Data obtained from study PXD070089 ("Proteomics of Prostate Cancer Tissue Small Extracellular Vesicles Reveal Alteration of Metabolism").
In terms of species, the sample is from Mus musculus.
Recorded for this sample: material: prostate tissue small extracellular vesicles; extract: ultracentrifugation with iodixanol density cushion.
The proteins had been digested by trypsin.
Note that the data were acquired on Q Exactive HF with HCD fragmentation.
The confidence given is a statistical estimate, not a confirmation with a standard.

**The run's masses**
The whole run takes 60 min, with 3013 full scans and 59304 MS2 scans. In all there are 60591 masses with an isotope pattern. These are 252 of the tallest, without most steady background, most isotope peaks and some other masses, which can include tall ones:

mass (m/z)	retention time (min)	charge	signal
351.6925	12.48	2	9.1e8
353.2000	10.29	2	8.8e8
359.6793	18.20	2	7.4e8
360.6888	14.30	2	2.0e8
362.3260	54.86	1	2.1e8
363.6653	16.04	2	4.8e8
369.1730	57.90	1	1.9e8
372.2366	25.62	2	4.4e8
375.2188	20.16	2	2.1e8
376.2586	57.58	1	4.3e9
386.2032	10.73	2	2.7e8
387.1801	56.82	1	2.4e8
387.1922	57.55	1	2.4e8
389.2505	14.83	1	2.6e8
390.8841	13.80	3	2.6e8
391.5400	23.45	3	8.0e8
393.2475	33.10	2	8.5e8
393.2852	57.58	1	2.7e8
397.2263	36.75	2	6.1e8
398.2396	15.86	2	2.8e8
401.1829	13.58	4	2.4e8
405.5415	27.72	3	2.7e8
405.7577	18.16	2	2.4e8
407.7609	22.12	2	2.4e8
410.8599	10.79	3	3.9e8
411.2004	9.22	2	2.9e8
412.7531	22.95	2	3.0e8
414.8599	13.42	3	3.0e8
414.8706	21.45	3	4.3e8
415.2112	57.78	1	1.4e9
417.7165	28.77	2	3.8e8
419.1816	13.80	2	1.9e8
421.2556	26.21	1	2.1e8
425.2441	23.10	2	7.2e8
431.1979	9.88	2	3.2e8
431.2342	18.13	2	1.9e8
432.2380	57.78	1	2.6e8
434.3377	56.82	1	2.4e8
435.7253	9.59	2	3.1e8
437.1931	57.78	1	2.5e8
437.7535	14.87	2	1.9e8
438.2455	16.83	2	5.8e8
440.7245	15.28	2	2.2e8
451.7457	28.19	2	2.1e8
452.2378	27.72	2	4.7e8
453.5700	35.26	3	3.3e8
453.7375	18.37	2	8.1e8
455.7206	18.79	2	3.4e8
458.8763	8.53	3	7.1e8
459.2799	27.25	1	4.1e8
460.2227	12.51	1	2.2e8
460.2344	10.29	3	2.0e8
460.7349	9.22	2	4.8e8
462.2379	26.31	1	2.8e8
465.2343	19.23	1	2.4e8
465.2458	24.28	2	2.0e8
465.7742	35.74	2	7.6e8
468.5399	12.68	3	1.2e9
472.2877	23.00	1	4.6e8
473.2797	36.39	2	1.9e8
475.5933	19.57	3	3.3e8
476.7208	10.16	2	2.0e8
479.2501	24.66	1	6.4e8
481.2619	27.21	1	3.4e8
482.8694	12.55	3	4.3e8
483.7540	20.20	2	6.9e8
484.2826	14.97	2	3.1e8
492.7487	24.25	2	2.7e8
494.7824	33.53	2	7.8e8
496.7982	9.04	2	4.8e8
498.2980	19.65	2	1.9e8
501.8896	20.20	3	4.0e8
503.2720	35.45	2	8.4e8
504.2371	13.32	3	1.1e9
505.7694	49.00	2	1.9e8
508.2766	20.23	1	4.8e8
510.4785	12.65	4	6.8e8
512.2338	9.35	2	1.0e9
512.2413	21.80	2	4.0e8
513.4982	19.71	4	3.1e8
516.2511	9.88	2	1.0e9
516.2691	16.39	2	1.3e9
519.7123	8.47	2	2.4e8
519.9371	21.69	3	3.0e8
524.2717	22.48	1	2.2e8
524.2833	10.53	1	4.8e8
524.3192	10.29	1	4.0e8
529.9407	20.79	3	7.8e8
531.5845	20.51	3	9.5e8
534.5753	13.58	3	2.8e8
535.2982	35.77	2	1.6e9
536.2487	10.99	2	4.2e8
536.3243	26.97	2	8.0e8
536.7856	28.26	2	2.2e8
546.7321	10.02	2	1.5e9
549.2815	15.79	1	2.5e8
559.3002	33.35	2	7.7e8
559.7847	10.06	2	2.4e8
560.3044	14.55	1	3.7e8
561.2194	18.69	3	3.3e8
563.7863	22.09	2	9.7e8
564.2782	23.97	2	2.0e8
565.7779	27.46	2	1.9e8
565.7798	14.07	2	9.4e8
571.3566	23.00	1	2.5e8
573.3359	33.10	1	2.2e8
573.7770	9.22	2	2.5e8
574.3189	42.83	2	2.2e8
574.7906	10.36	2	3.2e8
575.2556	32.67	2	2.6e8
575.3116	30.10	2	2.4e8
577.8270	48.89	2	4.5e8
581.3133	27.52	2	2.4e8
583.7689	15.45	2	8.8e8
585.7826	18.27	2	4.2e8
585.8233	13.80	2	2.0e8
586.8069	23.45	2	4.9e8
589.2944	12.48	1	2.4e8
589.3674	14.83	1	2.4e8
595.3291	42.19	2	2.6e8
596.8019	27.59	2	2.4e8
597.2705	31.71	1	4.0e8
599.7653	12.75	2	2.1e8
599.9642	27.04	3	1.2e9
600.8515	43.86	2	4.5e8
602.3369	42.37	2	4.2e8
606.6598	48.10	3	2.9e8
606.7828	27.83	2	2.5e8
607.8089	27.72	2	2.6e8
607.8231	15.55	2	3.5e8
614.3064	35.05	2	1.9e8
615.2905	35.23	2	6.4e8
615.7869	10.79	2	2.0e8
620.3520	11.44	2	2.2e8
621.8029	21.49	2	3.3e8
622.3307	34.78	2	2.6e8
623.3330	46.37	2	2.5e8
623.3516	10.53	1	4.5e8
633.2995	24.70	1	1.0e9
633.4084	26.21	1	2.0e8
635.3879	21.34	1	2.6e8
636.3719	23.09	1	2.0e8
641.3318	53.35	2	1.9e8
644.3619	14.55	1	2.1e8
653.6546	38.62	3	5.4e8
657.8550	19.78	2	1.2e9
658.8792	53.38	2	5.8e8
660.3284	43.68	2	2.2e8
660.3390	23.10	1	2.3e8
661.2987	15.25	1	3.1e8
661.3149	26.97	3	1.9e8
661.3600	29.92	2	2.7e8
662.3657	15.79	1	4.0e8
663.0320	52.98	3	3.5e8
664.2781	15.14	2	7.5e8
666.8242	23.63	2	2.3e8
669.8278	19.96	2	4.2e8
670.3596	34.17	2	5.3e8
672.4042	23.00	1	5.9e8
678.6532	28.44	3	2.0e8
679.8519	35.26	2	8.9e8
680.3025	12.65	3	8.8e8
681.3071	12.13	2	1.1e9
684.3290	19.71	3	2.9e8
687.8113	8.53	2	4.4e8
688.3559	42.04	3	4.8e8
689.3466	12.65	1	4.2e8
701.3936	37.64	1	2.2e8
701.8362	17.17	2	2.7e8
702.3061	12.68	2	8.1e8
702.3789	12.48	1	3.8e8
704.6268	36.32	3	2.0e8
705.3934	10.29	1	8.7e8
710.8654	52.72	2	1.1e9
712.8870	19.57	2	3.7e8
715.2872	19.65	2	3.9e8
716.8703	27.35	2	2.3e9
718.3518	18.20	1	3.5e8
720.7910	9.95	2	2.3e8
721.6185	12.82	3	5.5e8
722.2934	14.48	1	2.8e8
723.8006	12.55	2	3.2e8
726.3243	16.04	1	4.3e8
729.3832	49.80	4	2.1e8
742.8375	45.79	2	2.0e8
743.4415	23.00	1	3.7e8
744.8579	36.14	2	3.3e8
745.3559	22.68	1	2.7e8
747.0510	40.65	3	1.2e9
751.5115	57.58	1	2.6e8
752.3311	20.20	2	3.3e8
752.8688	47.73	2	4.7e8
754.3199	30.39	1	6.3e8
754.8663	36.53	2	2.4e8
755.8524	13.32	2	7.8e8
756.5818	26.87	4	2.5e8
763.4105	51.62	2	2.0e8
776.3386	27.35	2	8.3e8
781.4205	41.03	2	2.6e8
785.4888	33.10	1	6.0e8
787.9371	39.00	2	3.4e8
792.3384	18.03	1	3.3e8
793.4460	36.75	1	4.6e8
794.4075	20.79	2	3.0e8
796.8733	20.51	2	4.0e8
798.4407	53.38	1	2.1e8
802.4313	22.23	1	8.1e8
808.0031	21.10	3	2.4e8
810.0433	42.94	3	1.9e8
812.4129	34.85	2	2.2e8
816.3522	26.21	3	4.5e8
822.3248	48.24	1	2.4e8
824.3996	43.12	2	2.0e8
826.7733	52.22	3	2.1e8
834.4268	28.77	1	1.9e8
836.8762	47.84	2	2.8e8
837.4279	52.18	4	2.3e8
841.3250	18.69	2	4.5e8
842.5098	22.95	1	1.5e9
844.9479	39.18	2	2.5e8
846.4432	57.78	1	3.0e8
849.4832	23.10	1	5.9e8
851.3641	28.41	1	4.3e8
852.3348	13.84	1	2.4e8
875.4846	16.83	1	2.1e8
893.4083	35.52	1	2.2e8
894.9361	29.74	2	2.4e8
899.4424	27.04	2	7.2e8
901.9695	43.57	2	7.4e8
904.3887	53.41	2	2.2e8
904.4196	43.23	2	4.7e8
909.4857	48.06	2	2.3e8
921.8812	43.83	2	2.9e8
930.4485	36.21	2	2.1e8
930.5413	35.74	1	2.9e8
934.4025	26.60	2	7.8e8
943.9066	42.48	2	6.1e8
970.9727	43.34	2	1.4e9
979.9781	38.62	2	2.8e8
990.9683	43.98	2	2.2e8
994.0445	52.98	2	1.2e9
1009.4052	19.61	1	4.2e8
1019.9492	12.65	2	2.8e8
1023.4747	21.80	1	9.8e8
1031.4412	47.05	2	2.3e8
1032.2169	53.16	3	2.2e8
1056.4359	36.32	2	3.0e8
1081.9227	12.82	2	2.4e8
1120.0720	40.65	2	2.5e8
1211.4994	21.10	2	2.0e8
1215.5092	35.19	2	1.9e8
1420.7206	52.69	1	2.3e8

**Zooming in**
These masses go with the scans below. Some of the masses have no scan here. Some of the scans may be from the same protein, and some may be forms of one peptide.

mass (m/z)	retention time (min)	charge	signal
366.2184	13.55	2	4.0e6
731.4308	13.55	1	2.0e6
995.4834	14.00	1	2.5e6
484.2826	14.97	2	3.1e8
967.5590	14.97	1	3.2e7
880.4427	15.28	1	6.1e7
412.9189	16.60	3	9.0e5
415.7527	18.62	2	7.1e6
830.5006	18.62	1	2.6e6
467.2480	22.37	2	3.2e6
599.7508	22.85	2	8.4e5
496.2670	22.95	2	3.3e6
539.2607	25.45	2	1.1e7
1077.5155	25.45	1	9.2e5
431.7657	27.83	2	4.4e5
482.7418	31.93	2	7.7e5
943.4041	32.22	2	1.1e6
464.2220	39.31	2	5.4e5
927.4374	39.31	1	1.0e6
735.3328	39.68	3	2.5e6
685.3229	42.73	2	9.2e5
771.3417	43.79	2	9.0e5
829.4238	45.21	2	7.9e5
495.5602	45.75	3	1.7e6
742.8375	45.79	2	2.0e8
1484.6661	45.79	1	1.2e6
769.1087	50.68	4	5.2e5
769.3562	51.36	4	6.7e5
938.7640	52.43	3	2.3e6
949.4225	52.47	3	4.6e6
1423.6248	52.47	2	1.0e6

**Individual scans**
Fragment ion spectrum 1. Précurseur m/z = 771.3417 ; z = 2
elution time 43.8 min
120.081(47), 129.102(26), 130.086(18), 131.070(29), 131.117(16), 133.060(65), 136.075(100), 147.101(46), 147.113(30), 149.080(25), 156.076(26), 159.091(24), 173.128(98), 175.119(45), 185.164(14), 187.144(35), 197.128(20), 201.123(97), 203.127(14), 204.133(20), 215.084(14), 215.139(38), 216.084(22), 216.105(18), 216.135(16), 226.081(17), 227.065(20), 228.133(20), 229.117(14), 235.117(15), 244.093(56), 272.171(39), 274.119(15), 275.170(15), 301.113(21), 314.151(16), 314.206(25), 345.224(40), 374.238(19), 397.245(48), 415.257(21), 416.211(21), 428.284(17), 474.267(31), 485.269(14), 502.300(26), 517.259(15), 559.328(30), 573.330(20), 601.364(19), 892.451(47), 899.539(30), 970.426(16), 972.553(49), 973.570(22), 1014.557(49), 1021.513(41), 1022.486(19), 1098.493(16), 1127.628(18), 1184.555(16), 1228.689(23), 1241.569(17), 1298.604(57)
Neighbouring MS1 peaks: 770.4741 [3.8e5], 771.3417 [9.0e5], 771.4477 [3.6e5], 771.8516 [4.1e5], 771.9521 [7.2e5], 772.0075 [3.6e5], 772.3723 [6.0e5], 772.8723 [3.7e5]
Top hit: DQGGYED[Carbamidomethyl]FVEGLR (weak, 40%); else other (weak, 60%)
Fragment annotation:
immonium F: 120.081
immonium Y: 136.075
y1: 175.119
b2-H2O: 226.081
b2-NH3: 227.065
b2: 244.093
b3: 301.113
y3: 345.224
y4: 474.267
y5: 573.330
y7: 892.451
y9: 1184.555
y10: 1241.569
y11: 1298.604

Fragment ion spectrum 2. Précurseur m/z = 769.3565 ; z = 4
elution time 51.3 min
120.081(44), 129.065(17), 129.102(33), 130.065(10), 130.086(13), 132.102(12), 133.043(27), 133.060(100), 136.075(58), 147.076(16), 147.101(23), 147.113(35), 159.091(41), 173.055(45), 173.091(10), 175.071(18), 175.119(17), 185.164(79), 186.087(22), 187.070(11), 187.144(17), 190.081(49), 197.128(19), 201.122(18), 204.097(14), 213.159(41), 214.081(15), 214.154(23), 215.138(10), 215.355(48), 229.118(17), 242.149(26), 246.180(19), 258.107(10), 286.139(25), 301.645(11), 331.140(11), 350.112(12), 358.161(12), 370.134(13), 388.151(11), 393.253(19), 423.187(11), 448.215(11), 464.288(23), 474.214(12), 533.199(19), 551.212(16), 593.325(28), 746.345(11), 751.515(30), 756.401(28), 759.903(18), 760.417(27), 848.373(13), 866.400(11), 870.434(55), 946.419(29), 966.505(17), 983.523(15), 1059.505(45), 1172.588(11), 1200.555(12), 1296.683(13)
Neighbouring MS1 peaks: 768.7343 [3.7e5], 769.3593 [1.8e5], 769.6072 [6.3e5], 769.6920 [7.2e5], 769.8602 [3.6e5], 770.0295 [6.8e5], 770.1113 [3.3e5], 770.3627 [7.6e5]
Top hit: MKEEEVEALLAGQEDSN[Deamidated]GC[Carbamidomethyl]INYEAFVK (moderate, 80%); else MKEEEVEALLAGQEDSNGC[Carbamidomethyl]INYEAFVK via the M+1 peak (very weak, 5%); else other (very weak, 15%)
Either deamidation, or the instrument picked a heavier isotope.
Fragment annotation (top candidate):
immonium F: 120.081
y1-H2O: 129.102
y1-NH3: 130.086
immonium C(cam): 133.043
immonium Y: 136.075
y1: 147.113
y3++: 197.128
LAG internal: 242.149
y2: 246.180
EEV internal: 358.161
y3: 393.253
y4: 464.288
y5: 593.325
b6: 746.345
y6: 756.401
y7: 870.434
b8: 946.419
y8-NH3: 966.505
y8: 983.523
b9: 1059.505
b10: 1172.588
y10: 1200.555

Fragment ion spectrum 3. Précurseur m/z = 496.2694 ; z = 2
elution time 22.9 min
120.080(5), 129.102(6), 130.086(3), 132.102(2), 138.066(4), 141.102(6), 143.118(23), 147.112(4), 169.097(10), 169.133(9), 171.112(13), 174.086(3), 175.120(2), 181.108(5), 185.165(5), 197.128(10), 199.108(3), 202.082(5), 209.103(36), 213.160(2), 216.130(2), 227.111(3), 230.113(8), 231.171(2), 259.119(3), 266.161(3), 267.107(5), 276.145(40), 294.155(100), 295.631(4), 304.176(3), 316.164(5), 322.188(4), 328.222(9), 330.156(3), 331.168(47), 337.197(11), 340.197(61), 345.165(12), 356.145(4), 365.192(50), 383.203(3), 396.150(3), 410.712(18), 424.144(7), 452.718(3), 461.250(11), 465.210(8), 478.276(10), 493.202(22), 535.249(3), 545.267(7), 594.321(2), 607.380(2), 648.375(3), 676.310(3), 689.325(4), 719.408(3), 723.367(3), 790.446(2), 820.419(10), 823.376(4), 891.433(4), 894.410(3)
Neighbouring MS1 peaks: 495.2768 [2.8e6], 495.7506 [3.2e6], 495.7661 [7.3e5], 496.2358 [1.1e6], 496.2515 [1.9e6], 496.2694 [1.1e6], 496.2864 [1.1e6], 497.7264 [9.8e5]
Top hit: NSAAAVSMLK (weak, 50%); else other (weak, 50%)
Fragment annotation:
y1-H2O: 129.102
y1-NH3: 130.086
y1: 147.112
a2: 174.086
b2: 202.082
y6: 648.375
y7: 719.408
y8: 790.446

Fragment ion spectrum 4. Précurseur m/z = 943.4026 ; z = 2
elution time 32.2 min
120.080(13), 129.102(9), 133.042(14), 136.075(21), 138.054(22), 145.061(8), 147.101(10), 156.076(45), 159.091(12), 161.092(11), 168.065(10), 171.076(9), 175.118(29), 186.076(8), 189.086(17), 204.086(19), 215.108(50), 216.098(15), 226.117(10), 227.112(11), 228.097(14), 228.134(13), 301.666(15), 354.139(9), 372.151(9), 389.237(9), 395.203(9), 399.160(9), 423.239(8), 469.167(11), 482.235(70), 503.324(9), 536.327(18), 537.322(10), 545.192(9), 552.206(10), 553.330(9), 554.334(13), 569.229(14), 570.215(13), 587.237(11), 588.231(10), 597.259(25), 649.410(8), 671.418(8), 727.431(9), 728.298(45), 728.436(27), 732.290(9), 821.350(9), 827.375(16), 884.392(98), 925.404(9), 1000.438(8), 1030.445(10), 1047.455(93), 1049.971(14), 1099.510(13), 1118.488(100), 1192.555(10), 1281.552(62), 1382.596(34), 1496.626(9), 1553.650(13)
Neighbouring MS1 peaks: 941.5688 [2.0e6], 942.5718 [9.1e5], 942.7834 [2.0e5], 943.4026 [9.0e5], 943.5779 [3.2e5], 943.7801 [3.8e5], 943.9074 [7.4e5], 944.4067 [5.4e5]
Top hit: STGSGNTYAYGVMDSGYR (very strong, 99%)
Fragment annotation:
immonium Y: 136.075
GS internal: 145.061
a2: 161.092
b2-H2O: 171.076
y1: 175.118
b2: 189.086
NT internal: 216.098
b3-H2O: 228.097
b5-H2O: 372.151
y3: 395.203
y4: 482.235
b7-H2O: 587.237
b7-NH3: 588.231
y5: 597.259
y6: 728.298
b9-H2O: 821.350
y7: 827.375
y8: 884.392
y9: 1047.455
y10: 1118.488
y11: 1281.552
y12: 1382.596
y13: 1496.626
y14: 1553.650

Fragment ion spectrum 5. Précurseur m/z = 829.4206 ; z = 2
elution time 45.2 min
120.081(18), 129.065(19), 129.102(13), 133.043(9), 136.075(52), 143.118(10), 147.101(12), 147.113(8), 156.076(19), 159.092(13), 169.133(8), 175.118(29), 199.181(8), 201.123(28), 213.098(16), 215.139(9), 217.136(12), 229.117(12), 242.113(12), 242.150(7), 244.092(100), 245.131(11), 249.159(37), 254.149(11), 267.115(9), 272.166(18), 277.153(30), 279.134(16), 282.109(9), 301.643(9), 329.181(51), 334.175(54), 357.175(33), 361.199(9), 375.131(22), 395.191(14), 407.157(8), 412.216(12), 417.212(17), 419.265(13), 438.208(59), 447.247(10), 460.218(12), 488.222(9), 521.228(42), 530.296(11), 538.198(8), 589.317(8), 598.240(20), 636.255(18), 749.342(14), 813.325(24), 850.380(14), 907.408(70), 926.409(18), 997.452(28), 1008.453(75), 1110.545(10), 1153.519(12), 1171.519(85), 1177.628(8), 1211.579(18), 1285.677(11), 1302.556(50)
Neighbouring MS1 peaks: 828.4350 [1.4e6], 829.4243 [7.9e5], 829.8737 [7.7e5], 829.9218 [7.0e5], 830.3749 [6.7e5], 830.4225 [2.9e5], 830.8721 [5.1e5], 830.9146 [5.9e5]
Top hit: LYGITIALSQC[Carbamidomethyl]PQGH (very strong, 99%)
Fragment annotation:
immonium C(cam): 133.043
immonium Y: 136.075
y1: 156.076
y2: 213.098
a2: 249.159
b2: 277.153
LSQ internal: 329.181
b3: 334.175
y4: 438.208
b5-H2O: 530.296
y5: 598.240
y7: 813.325
y8: 926.409
y9: 997.452
y10: 1110.545
y11: 1211.579

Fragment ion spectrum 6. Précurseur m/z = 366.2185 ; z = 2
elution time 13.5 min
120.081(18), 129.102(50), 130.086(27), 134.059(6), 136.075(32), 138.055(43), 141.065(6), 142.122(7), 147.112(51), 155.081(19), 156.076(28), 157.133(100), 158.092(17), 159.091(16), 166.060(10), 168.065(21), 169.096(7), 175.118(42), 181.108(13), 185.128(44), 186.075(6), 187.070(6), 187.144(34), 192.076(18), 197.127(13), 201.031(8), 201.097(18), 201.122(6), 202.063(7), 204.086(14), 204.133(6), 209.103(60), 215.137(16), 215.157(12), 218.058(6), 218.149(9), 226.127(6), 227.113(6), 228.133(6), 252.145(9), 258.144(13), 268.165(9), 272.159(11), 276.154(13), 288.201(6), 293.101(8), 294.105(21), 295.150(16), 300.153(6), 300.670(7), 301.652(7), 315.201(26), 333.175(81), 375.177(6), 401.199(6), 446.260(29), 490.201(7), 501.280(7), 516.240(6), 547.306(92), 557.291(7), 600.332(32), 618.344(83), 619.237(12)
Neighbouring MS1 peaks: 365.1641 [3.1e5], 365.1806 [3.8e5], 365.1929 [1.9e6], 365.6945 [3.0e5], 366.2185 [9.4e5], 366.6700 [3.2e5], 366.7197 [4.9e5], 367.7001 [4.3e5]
Top hit: LATLGEK (very strong, 99%)
Fragment annotation:
y1-H2O: 129.102
y1-NH3: 130.086
y1: 147.112
a2: 157.133
b2: 185.128
GE internal: 187.070
TL-CO internal: 187.144
TL-H2O internal: 197.127
TL internal: 215.137
y2-H2O: 258.144
b3-H2O: 268.165
TLG internal: 272.159
y2: 276.154
LGE internal: 300.153
y6-H2O++: 300.670
y3: 333.175
TLGE internal: 401.199
y4: 446.260
y5: 547.306
y6-H2O: 600.332
y6: 618.344

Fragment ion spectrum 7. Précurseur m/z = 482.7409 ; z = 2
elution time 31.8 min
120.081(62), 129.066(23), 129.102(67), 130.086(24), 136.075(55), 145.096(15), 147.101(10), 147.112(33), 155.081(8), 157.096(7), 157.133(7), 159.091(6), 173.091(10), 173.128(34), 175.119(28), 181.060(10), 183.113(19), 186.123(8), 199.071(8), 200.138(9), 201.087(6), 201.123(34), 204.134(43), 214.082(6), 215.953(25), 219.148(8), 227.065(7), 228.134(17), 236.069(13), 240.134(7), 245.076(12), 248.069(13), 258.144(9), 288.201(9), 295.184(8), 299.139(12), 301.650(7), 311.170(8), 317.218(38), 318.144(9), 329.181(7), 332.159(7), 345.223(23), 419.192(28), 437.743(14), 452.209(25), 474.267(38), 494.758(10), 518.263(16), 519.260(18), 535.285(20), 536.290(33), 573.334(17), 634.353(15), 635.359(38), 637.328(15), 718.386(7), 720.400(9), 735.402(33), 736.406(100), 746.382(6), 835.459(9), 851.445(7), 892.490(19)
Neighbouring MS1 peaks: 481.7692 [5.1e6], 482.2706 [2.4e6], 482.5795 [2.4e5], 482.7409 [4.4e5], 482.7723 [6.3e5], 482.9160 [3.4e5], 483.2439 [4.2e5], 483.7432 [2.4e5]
Top hit: EDFVEGLR (strong, 90%)
Fragment annotation:
immonium F: 120.081
y1: 175.119
b2-H2O: 227.065
b2: 245.076
y2: 288.201
y3: 345.223
y4: 474.267
y5: 573.334
y6: 720.400

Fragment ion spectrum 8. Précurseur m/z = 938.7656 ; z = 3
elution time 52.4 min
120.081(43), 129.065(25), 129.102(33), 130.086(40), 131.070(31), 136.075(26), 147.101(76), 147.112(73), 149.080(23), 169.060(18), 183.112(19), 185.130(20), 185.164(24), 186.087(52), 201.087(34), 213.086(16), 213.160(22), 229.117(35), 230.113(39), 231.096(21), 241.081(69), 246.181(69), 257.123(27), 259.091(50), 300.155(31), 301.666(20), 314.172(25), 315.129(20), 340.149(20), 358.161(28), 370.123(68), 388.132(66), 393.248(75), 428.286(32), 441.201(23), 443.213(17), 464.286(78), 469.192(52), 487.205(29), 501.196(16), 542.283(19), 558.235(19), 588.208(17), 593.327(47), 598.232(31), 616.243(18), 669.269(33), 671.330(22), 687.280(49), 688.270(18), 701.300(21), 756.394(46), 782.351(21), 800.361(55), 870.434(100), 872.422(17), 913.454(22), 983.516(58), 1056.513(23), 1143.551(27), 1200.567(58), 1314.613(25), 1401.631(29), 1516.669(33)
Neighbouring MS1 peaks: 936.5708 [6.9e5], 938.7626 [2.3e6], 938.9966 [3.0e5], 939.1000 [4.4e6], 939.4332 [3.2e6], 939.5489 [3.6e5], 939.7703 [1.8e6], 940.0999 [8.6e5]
Top hit: EEEVEALLAGQEDSNGC[Carbamidomethyl]INYEAFVK (very strong, 99%)
Fragment annotation:
immonium F: 120.081
AG internal: 129.065
y1-H2O: 129.102
y1-NH3: 130.086
immonium Y: 136.075
y1: 147.112
GQ internal: 186.087
EA internal: 201.087
EV internal: 229.117
a2: 231.096
b2-H2O: 241.081
y2: 246.181
AGQ internal: 257.123
b2: 259.091
VEA internal: 300.155
EAL internal: 314.172
GQE internal: 315.129
EEV-H2O internal: 340.149
EEV internal: 358.161
b3-H2O: 370.123
b3: 388.132
y3: 393.248
y4: 464.286
b4-H2O: 469.192
b4: 487.205
y5: 593.327
b5-H2O: 598.232
b5: 616.243
b6-H2O: 669.269
b6: 687.280
y6: 756.394
b7-H2O: 782.351
b7: 800.361
y7: 870.434
b8: 913.454
y8: 983.516
y9: 1143.551
y10: 1200.567
y11: 1314.613
y12: 1401.631
y13: 1516.669

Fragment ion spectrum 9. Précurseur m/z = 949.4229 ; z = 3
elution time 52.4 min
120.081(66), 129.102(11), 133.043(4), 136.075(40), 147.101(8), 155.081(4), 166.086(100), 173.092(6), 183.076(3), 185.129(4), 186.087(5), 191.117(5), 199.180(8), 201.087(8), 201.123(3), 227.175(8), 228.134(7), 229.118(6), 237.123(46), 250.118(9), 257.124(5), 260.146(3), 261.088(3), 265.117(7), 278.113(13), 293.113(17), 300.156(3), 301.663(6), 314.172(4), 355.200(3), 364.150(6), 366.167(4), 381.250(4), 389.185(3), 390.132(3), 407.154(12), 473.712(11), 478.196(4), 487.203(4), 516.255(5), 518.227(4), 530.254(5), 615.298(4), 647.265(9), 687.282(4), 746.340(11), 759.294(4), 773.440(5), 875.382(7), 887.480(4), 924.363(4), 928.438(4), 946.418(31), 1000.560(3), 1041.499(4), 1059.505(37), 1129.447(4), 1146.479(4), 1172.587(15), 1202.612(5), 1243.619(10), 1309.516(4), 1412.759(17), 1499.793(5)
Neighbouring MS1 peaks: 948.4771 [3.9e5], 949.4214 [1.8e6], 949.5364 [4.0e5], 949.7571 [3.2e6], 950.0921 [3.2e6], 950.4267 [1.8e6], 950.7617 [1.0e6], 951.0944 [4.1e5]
Top hit: MKEEEVEALLAGQEDSNGC[Carbamidomethyl]INYEAF (very strong, 99%)
Fragment annotation:
immonium F: 120.081
immonium C(cam): 133.043
immonium Y: 136.075
y1: 166.086
EA-CO internal: 173.092
EA-H2O internal: 183.076
AL internal: 185.129
GQ internal: 186.087
LL-CO internal: 199.180
EA internal: 201.087
EV-CO internal: 201.123
LL internal: 227.175
IN internal: 228.134
EV internal: 229.118
y2: 237.123
NY-CO internal: 250.118
AGQ internal: 257.124
b2: 260.146
YE-CO internal: 265.117
NY internal: 278.113
YE internal: 293.113
VEA internal: 300.156
EAL internal: 314.172
YEA internal: 364.150
y3: 366.167
b3: 389.185
NYE internal: 407.154
b8++: 473.712
NYEA internal: 478.196
EEEV internal: 487.203
b4: 518.227
b9++: 530.254
b5: 647.265
b6: 746.340
b7: 875.382
b8: 946.418
b9-H2O: 1041.499
b9: 1059.505
b10: 1172.587
b11: 1243.619

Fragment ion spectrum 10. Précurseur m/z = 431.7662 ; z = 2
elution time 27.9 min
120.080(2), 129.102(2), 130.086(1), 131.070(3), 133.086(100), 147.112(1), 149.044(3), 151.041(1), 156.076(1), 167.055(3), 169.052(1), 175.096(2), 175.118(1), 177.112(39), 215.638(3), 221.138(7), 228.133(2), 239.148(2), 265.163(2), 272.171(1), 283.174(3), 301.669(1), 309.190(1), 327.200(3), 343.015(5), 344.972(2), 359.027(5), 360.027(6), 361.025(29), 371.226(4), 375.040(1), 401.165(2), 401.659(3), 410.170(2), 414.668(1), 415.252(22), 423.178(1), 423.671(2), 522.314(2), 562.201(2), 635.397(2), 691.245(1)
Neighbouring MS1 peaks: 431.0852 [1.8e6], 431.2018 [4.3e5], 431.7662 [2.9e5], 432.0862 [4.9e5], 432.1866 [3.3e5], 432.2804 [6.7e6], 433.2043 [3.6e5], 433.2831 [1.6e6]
Top hit: VQIHIPR (weak, 45%); else other (weak, 55%)
Fragment annotation:
y1: 175.118
b2: 228.133
y2: 272.171
y4: 522.314
y5: 635.397

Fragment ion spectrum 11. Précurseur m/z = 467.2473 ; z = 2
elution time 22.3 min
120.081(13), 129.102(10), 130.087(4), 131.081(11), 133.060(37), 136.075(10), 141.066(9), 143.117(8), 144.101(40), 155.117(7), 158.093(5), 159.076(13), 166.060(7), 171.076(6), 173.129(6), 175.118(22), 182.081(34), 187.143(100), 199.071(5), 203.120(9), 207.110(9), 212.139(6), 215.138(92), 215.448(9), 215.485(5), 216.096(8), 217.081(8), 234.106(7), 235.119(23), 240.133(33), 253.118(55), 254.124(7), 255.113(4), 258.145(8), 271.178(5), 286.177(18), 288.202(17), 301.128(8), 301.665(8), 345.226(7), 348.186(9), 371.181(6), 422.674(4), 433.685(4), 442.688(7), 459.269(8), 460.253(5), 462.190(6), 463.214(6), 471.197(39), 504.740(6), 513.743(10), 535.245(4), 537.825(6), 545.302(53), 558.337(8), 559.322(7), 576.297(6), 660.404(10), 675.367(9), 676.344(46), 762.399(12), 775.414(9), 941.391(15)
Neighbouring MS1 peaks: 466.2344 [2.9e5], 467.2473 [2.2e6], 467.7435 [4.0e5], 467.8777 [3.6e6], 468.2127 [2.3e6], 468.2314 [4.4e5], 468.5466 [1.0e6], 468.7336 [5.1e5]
Top hit: GTVMGAELR (weak, 50%); else GTVMGAEIR (weak, 50%)
The I/L forms fit the peaks equally well.
Fragment annotation (top candidate):
a2: 131.081
b2-H2O: 141.066
y1-NH3: 158.093
b2: 159.076
y1: 175.118
b3-H2O: 240.133
b3: 258.145
y2-NH3: 271.178
y2: 288.202
y5: 545.302
y6: 676.344
y7: 775.414

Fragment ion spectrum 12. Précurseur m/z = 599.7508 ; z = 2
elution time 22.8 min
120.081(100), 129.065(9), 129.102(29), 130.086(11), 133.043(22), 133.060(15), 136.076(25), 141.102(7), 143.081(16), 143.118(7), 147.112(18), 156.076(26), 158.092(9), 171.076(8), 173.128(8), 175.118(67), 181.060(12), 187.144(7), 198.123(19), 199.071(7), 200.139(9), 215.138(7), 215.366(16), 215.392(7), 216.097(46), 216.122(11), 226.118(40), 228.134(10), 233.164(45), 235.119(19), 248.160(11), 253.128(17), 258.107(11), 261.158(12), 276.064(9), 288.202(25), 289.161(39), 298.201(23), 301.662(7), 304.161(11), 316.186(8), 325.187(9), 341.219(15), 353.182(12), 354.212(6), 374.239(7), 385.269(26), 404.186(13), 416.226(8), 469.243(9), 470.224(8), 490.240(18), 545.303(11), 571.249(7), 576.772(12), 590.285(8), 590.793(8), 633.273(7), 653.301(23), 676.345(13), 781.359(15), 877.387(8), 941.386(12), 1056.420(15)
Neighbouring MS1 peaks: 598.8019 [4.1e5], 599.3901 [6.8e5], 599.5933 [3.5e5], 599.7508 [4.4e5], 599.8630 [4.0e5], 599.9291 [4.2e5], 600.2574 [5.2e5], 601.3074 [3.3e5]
Top hit: AADC[Carbamidomethyl]QYWER (very strong, 99%)
Fragment annotation:
immonium C(cam): 133.043
immonium Y: 136.076
b2: 143.081
y1-NH3: 158.092
y1: 175.118
b3: 258.107
y2: 304.161
y3: 490.240
y4: 653.301
y5: 781.359
y6: 941.386
y7: 1056.420

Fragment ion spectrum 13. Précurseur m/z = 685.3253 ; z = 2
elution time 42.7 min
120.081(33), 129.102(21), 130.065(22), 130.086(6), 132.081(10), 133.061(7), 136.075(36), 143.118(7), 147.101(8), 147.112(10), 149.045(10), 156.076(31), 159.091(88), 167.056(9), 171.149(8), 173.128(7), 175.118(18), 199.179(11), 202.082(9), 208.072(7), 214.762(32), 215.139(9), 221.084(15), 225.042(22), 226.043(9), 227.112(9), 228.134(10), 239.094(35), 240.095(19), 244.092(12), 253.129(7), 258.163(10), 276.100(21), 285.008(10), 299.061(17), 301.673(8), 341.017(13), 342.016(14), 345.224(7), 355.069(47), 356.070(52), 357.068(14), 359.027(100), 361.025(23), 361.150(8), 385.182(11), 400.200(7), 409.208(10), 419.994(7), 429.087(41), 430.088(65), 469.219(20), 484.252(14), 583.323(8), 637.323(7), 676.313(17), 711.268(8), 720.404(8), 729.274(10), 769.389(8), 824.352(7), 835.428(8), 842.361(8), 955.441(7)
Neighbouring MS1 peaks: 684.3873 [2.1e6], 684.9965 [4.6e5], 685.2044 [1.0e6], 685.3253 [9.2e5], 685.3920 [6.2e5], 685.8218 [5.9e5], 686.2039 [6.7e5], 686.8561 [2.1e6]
Top hit: QGGYEDFVEGLR (weak, 40%); else other (weak, 60%)
Fragment annotation:
immonium F: 120.081
immonium Y: 136.075
y1: 175.118
y3: 345.224
y7-H2O++: 409.208
parent-H2O++: 676.313
y6: 720.404
y7: 835.428

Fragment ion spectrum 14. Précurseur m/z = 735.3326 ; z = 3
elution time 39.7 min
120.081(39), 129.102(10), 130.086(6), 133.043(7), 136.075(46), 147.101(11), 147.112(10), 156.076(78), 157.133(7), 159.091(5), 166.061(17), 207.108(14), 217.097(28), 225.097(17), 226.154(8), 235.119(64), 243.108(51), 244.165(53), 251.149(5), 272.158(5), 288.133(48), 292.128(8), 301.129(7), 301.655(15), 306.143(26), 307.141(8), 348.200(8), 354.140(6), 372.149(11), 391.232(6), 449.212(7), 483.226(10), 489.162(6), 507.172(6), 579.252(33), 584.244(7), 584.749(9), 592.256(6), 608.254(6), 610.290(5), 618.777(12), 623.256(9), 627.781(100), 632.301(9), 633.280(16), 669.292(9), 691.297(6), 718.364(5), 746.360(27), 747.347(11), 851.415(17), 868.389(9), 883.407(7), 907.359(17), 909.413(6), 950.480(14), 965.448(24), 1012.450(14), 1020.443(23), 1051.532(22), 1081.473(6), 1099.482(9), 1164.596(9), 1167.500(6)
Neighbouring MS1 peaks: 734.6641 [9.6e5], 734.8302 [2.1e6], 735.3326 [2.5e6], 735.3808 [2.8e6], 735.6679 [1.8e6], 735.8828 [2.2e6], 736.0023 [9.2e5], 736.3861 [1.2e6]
Top hit: HYGFQLYQSDPSGNYGGWK (very strong, 99%)
Fragment annotation:
immonium F: 120.081
y1-H2O: 129.102
y1-NH3: 130.086
immonium Y: 136.075
y1: 147.112
immonium W: 159.091
b2: 301.129
y9++: 483.226
y5: 610.290
b5: 633.280
a6: 718.364
b6: 746.360
y8: 868.389
b7: 909.413
y9: 965.448
b8-NH3: 1020.443
y11: 1167.500

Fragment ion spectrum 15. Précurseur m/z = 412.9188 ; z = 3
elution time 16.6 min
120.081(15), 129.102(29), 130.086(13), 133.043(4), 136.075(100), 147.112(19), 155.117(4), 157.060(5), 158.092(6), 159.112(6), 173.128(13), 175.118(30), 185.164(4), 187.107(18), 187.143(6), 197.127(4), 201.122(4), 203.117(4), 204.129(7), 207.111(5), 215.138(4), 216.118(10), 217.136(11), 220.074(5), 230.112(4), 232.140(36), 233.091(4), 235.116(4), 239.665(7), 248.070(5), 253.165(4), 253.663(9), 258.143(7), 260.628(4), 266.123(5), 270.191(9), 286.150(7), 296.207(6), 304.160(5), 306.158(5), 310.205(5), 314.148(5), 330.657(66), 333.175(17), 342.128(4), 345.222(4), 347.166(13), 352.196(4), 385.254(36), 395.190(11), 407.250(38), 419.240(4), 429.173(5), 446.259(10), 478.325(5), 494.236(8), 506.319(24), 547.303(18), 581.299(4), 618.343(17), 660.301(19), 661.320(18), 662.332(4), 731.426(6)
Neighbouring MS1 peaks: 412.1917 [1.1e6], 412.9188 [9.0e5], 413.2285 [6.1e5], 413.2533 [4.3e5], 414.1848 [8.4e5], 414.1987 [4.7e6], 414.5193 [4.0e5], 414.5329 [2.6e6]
Compared with scan 6, this peptide measures about 505.31 Da heavier. Recurring here: that scan's y1, y3, y4, y5 and y6.
Top hit: LRHVLATLGEK (very strong, 99%)
Fragment annotation:
y1-H2O: 129.102
y1-NH3: 130.086
y1: 147.112
b3++: 204.129
b2-NH3: 253.165
b4++: 253.663
y2-H2O: 258.143
b2: 270.191
b5++: 310.205
y3: 333.175
b3: 407.250
y4: 446.259
a4: 478.325
b4: 506.319
y5: 547.303
y6: 618.343
y7: 731.426

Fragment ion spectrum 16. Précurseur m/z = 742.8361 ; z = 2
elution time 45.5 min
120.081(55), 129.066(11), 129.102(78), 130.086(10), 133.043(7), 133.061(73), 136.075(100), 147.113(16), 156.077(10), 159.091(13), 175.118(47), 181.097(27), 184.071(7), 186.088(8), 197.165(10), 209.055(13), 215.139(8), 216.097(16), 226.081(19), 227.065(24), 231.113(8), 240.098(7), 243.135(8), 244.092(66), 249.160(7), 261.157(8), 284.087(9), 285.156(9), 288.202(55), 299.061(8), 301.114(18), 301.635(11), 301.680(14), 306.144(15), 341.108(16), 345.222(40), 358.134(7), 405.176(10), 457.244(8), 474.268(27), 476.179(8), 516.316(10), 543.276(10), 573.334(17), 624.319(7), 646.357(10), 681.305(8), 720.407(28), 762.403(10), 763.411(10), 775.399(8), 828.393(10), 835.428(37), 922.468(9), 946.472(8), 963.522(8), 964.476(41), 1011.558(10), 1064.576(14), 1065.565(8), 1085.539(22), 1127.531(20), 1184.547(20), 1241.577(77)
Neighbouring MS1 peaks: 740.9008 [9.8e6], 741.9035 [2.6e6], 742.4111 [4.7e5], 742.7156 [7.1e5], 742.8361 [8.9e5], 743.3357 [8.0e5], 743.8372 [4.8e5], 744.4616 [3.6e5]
Compared with scan 7, the neutral mass is about 520.19 Da heavier. The peaks in common include that scan's y1, y2, y3, y4, y5 and y6.
Top hit: DQGGYEDFVEGLR (very strong, 99%)
Fragment annotation:
immonium F: 120.081
immonium Y: 136.075
y1: 175.118
QG internal: 186.088
a2: 216.097
b2-H2O: 226.081
b2-NH3: 227.065
b2: 244.092
b3-NH3: 284.087
y2: 288.202
b3: 301.114
b4-NH3: 341.108
y3: 345.222
b4: 358.134
y4-NH3: 457.244
y4: 474.268
y5: 573.334
y6: 720.407
y7: 835.428
y8-H2O: 946.472
y8: 964.476
y9: 1127.531
y10: 1184.547
y11: 1241.577

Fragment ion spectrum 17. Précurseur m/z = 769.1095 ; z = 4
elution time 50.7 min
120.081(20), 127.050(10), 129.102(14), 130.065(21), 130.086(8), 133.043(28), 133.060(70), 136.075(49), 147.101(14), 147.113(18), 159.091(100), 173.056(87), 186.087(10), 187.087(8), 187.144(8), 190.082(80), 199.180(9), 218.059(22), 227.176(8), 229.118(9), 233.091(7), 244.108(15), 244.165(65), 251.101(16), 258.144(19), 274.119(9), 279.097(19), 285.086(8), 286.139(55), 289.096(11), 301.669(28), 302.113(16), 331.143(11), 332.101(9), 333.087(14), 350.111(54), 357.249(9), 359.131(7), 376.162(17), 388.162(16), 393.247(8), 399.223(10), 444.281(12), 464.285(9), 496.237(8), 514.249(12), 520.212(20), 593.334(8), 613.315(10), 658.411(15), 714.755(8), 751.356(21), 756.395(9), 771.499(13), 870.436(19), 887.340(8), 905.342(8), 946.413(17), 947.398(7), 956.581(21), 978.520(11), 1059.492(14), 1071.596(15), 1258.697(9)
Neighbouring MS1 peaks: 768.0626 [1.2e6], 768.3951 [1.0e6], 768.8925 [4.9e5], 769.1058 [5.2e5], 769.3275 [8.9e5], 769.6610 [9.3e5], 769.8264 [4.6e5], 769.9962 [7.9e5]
Relative to scan 9, this peptide measures about 227.16 Da heavier. Recurring here: scan 9's b8 and b9. Moved by the same mass: scan 9's y1 to 393.247 (y3 here), y2 to 464.285 (y4 here), y3 to 593.334 (y5 here).
Top hit: MKEEEVEALLAGQEDSNGC[Carbamidomethyl]INYEAFVK (strong, 90%)
Fragment annotation:
immonium F: 120.081
y1-H2O: 129.102
y1-NH3: 130.086
immonium C(cam): 133.043
immonium Y: 136.075
y1: 147.113
b3-H2O++: 186.087
b4-NH3++: 251.101
y3: 393.247
y4: 464.285
y5: 593.334
b11-H2O++: 613.315
y6: 756.395
y7: 870.436
b8: 946.413
b9: 1059.492

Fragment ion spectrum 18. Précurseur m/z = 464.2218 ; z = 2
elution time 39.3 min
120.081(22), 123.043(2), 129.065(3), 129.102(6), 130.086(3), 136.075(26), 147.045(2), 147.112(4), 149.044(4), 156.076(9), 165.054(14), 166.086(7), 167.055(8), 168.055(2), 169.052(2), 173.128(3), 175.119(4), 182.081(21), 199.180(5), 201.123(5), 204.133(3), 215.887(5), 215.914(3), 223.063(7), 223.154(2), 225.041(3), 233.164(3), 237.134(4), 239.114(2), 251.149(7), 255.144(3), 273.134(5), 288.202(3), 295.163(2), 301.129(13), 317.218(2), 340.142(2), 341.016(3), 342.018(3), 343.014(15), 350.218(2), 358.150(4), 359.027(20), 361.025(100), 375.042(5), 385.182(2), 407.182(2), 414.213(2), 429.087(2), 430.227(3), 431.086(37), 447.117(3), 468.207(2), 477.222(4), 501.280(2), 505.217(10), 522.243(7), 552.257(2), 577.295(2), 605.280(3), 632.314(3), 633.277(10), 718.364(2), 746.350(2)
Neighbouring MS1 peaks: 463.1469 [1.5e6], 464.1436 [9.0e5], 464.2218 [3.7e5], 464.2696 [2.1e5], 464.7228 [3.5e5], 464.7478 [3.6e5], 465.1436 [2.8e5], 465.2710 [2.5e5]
Top hit: HYGFQLY (strong, 95%)
Fragment annotation:
immonium F: 120.081
immonium Y: 136.075
y1: 182.081
a2: 273.134
y2: 295.163
b2: 301.129
b3-H2O: 340.142
b3: 358.150
a4: 477.222
b4: 505.217
a5: 605.280
b5: 633.277

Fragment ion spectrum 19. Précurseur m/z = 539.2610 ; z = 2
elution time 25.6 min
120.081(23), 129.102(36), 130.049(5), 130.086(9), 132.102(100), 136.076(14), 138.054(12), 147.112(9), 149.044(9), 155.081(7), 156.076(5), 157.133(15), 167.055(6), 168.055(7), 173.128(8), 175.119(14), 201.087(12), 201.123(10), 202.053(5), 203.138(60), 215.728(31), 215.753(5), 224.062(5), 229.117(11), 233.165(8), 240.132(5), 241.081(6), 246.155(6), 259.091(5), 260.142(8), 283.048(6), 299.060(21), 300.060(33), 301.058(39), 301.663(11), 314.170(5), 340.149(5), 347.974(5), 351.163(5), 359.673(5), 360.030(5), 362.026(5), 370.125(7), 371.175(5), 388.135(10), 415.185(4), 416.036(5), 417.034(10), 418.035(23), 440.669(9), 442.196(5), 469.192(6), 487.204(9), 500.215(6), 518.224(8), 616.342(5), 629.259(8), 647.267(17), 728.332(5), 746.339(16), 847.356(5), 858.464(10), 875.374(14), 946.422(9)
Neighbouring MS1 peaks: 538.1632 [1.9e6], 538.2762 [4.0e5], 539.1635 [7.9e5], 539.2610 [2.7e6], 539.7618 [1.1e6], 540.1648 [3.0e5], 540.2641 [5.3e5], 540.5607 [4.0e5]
Compared with scan 9, the neutral mass is about 1768.74 Da lighter. Recurring here: that scan's b2, b4, b5, b6, b7 and b8.
Top hit: MKEEEVEAL (very strong, 99%)
Fragment annotation:
y1: 132.102
y2: 203.138
b2: 260.142
y3-H2O: 314.170
EEE-H2O internal: 370.125
b3-H2O: 371.175
EEE internal: 388.135
EEEV internal: 487.204
b4-H2O: 500.215
b4: 518.224
b5-H2O: 629.259
b5: 647.267
b6-H2O: 728.332
b6: 746.339
b7: 875.374
b8: 946.422

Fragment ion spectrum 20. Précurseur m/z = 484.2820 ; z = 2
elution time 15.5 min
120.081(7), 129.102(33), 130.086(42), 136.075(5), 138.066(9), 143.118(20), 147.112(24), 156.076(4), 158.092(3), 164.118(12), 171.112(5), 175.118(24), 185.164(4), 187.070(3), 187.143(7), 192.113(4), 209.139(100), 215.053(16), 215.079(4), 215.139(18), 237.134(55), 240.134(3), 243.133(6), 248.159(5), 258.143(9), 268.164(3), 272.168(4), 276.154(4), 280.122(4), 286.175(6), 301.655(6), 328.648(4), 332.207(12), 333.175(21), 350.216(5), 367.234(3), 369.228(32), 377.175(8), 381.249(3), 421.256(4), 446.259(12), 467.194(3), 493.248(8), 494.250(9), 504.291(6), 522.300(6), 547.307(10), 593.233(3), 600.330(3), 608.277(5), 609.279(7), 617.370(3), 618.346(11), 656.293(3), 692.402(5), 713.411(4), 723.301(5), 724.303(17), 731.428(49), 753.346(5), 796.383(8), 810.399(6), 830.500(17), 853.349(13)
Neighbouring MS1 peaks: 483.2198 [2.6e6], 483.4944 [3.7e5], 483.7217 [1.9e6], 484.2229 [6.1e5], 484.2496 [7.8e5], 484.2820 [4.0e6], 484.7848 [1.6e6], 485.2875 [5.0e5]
Compared with scan 6, this peptide measures about 236.13 Da heavier. Shared peaks include that scan's y1, y2, y3, y4, y5 and y6. Shifted by that mass: that scan's b2 to 421.256 (b4 here).
Top hit: HVLATLGEK (very strong, 99%)
Fragment annotation:
y1-H2O: 129.102
y1-NH3: 130.086
LG-CO internal: 143.118
y1: 147.112
LG internal: 171.112
GE internal: 187.070
TL-CO internal: 187.143
a2: 209.139
TL internal: 215.139
b2: 237.134
y2-H2O: 258.143
LAT-H2O internal: 268.164
y2: 276.154
LAT internal: 286.175
b3-H2O: 332.207
y3: 333.175
b3: 350.216
b4: 421.256
y4: 446.259
b5-H2O: 504.291
b5: 522.300
y5: 547.307
y6-H2O: 600.330
b6-H2O: 617.370
y6: 618.346
b7: 692.402
y7-H2O: 713.411
y7: 731.428
y8: 830.500

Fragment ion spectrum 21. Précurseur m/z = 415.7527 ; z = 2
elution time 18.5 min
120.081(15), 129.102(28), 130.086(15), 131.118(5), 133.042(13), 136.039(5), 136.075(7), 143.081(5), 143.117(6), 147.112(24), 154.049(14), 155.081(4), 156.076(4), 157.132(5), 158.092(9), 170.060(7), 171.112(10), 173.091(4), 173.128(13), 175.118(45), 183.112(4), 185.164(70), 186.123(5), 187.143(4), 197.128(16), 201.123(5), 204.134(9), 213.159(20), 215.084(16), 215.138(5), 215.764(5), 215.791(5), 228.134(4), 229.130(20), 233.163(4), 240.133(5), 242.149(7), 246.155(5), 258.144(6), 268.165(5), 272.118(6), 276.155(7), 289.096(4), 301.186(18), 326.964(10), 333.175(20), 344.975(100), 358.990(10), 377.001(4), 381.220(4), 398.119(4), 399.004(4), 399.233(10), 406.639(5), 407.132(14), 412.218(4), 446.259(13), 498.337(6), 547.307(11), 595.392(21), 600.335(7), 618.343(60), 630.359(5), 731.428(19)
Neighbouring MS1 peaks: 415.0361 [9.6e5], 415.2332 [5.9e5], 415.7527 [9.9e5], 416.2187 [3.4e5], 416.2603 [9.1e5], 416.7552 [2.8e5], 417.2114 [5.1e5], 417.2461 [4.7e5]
Against scan 6, this peptide measures about 99.07 Da heavier. Recurring here: that scan's y1, y2, y3, y4, y5 and y6.
Top hit: VLATLGEK (very strong, 99%)
Fragment annotation:
y1-H2O: 129.102
y1-NH3: 130.086
y1: 147.112
a2: 185.164
b2: 213.159
y2-H2O: 258.144
y2: 276.155
y3: 333.175
y4: 446.259
y5: 547.307
y6-H2O: 600.335
y6: 618.343
y7: 731.428

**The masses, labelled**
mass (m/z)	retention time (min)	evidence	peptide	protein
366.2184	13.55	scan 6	LATLGEK	Myl1 (or a close relative)
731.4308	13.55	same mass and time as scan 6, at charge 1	LATLGEK	Myl1 (or a close relative)
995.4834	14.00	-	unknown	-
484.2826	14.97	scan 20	HVLATLGEK	Myl1 (or a close relative)
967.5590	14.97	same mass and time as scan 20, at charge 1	HVLATLGEK	Myl1 (or a close relative)
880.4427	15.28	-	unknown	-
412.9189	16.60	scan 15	LRHVLATLGEK	Myl1 (or a close relative)
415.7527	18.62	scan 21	VLATLGEK	Myl1 (or a close relative)
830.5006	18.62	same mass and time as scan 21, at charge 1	VLATLGEK	Myl1 (or a close relative)
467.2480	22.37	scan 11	GTVMGAELR (I or L uncertain)	Myl1 (or a close relative)
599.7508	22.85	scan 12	AADC[Carbamidomethyl]QYWER	Psmb8
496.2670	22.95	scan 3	NSAAAVSMLK (uncertain)	Psma4, if the peptide is right
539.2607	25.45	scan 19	MKEEEVEAL	Myl1
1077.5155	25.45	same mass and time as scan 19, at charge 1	MKEEEVEAL	Myl1
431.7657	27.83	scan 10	VQIHIPR (only a guess)	Serpina1b, if the peptide is right
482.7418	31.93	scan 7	EDFVEGLR	Myl1 (or a close relative)
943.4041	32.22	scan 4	STGSGNTYAYGVMDSGYR	Psmb8
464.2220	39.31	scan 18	HYGFQLY	Psma4
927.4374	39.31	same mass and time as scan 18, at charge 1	HYGFQLY	Psma4
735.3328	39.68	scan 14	HYGFQLYQSDPSGNYGGWK	Psma4
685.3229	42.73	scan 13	QGGYEDFVEGLR (only a guess)	Myl1, if the peptide is right
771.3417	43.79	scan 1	DQGGYED[Carbamidomethyl]FVEGLR (only a guess)	Myl1, if the peptide is right
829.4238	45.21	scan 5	LYGITIALSQC[Carbamidomethyl]PQGH	Nid1
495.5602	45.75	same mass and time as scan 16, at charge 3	DQGGYEDFVEGLR	Myl1
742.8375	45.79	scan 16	DQGGYEDFVEGLR	Myl1
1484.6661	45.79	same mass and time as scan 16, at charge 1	DQGGYEDFVEGLR	Myl1
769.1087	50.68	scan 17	MKEEEVEALLAGQEDSNGC[Carbamidomethyl]INYEAFVK	Myl1
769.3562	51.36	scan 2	MKEEEVEALLAGQEDSN[Deamidated]GC[Carbamidomethyl]INYEAFVK (uncertain)	Myl1
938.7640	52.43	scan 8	EEEVEALLAGQEDSNGC[Carbamidomethyl]INYEAFVK	Myl1
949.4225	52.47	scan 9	MKEEEVEALLAGQEDSNGC[Carbamidomethyl]INYEAF	Myl1
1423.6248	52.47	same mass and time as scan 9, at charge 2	MKEEEVEALLAGQEDSNGC[Carbamidomethyl]INYEAF	Myl1

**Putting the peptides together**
- Scans 2, 6, 7, 8, 9, 11, 15, 16, 17, 19, 20 and 21: 11 peptides of Myosin light chain 1/3, skeletal muscle isoform (Myl1, P05977). These scans cover residues 119-131 and 139-183 of its 188 residues. 6 of the peptides could also come from a close relative. Scans 1 and 13 may belong here too.
- Scans 4 and 12: 2 peptides of Proteasome subunit beta type-8 (Psmb8, P28063). These scans cover residues 121-129 and 199-216 of its 276 residues.
- Scans 14 and 18: 2 peptides of Proteasome subunit alpha type-4 (Psma4, Q9R1P0). These scans cover residues 142-160 of its 261 residues. Scan 3 may belong here too.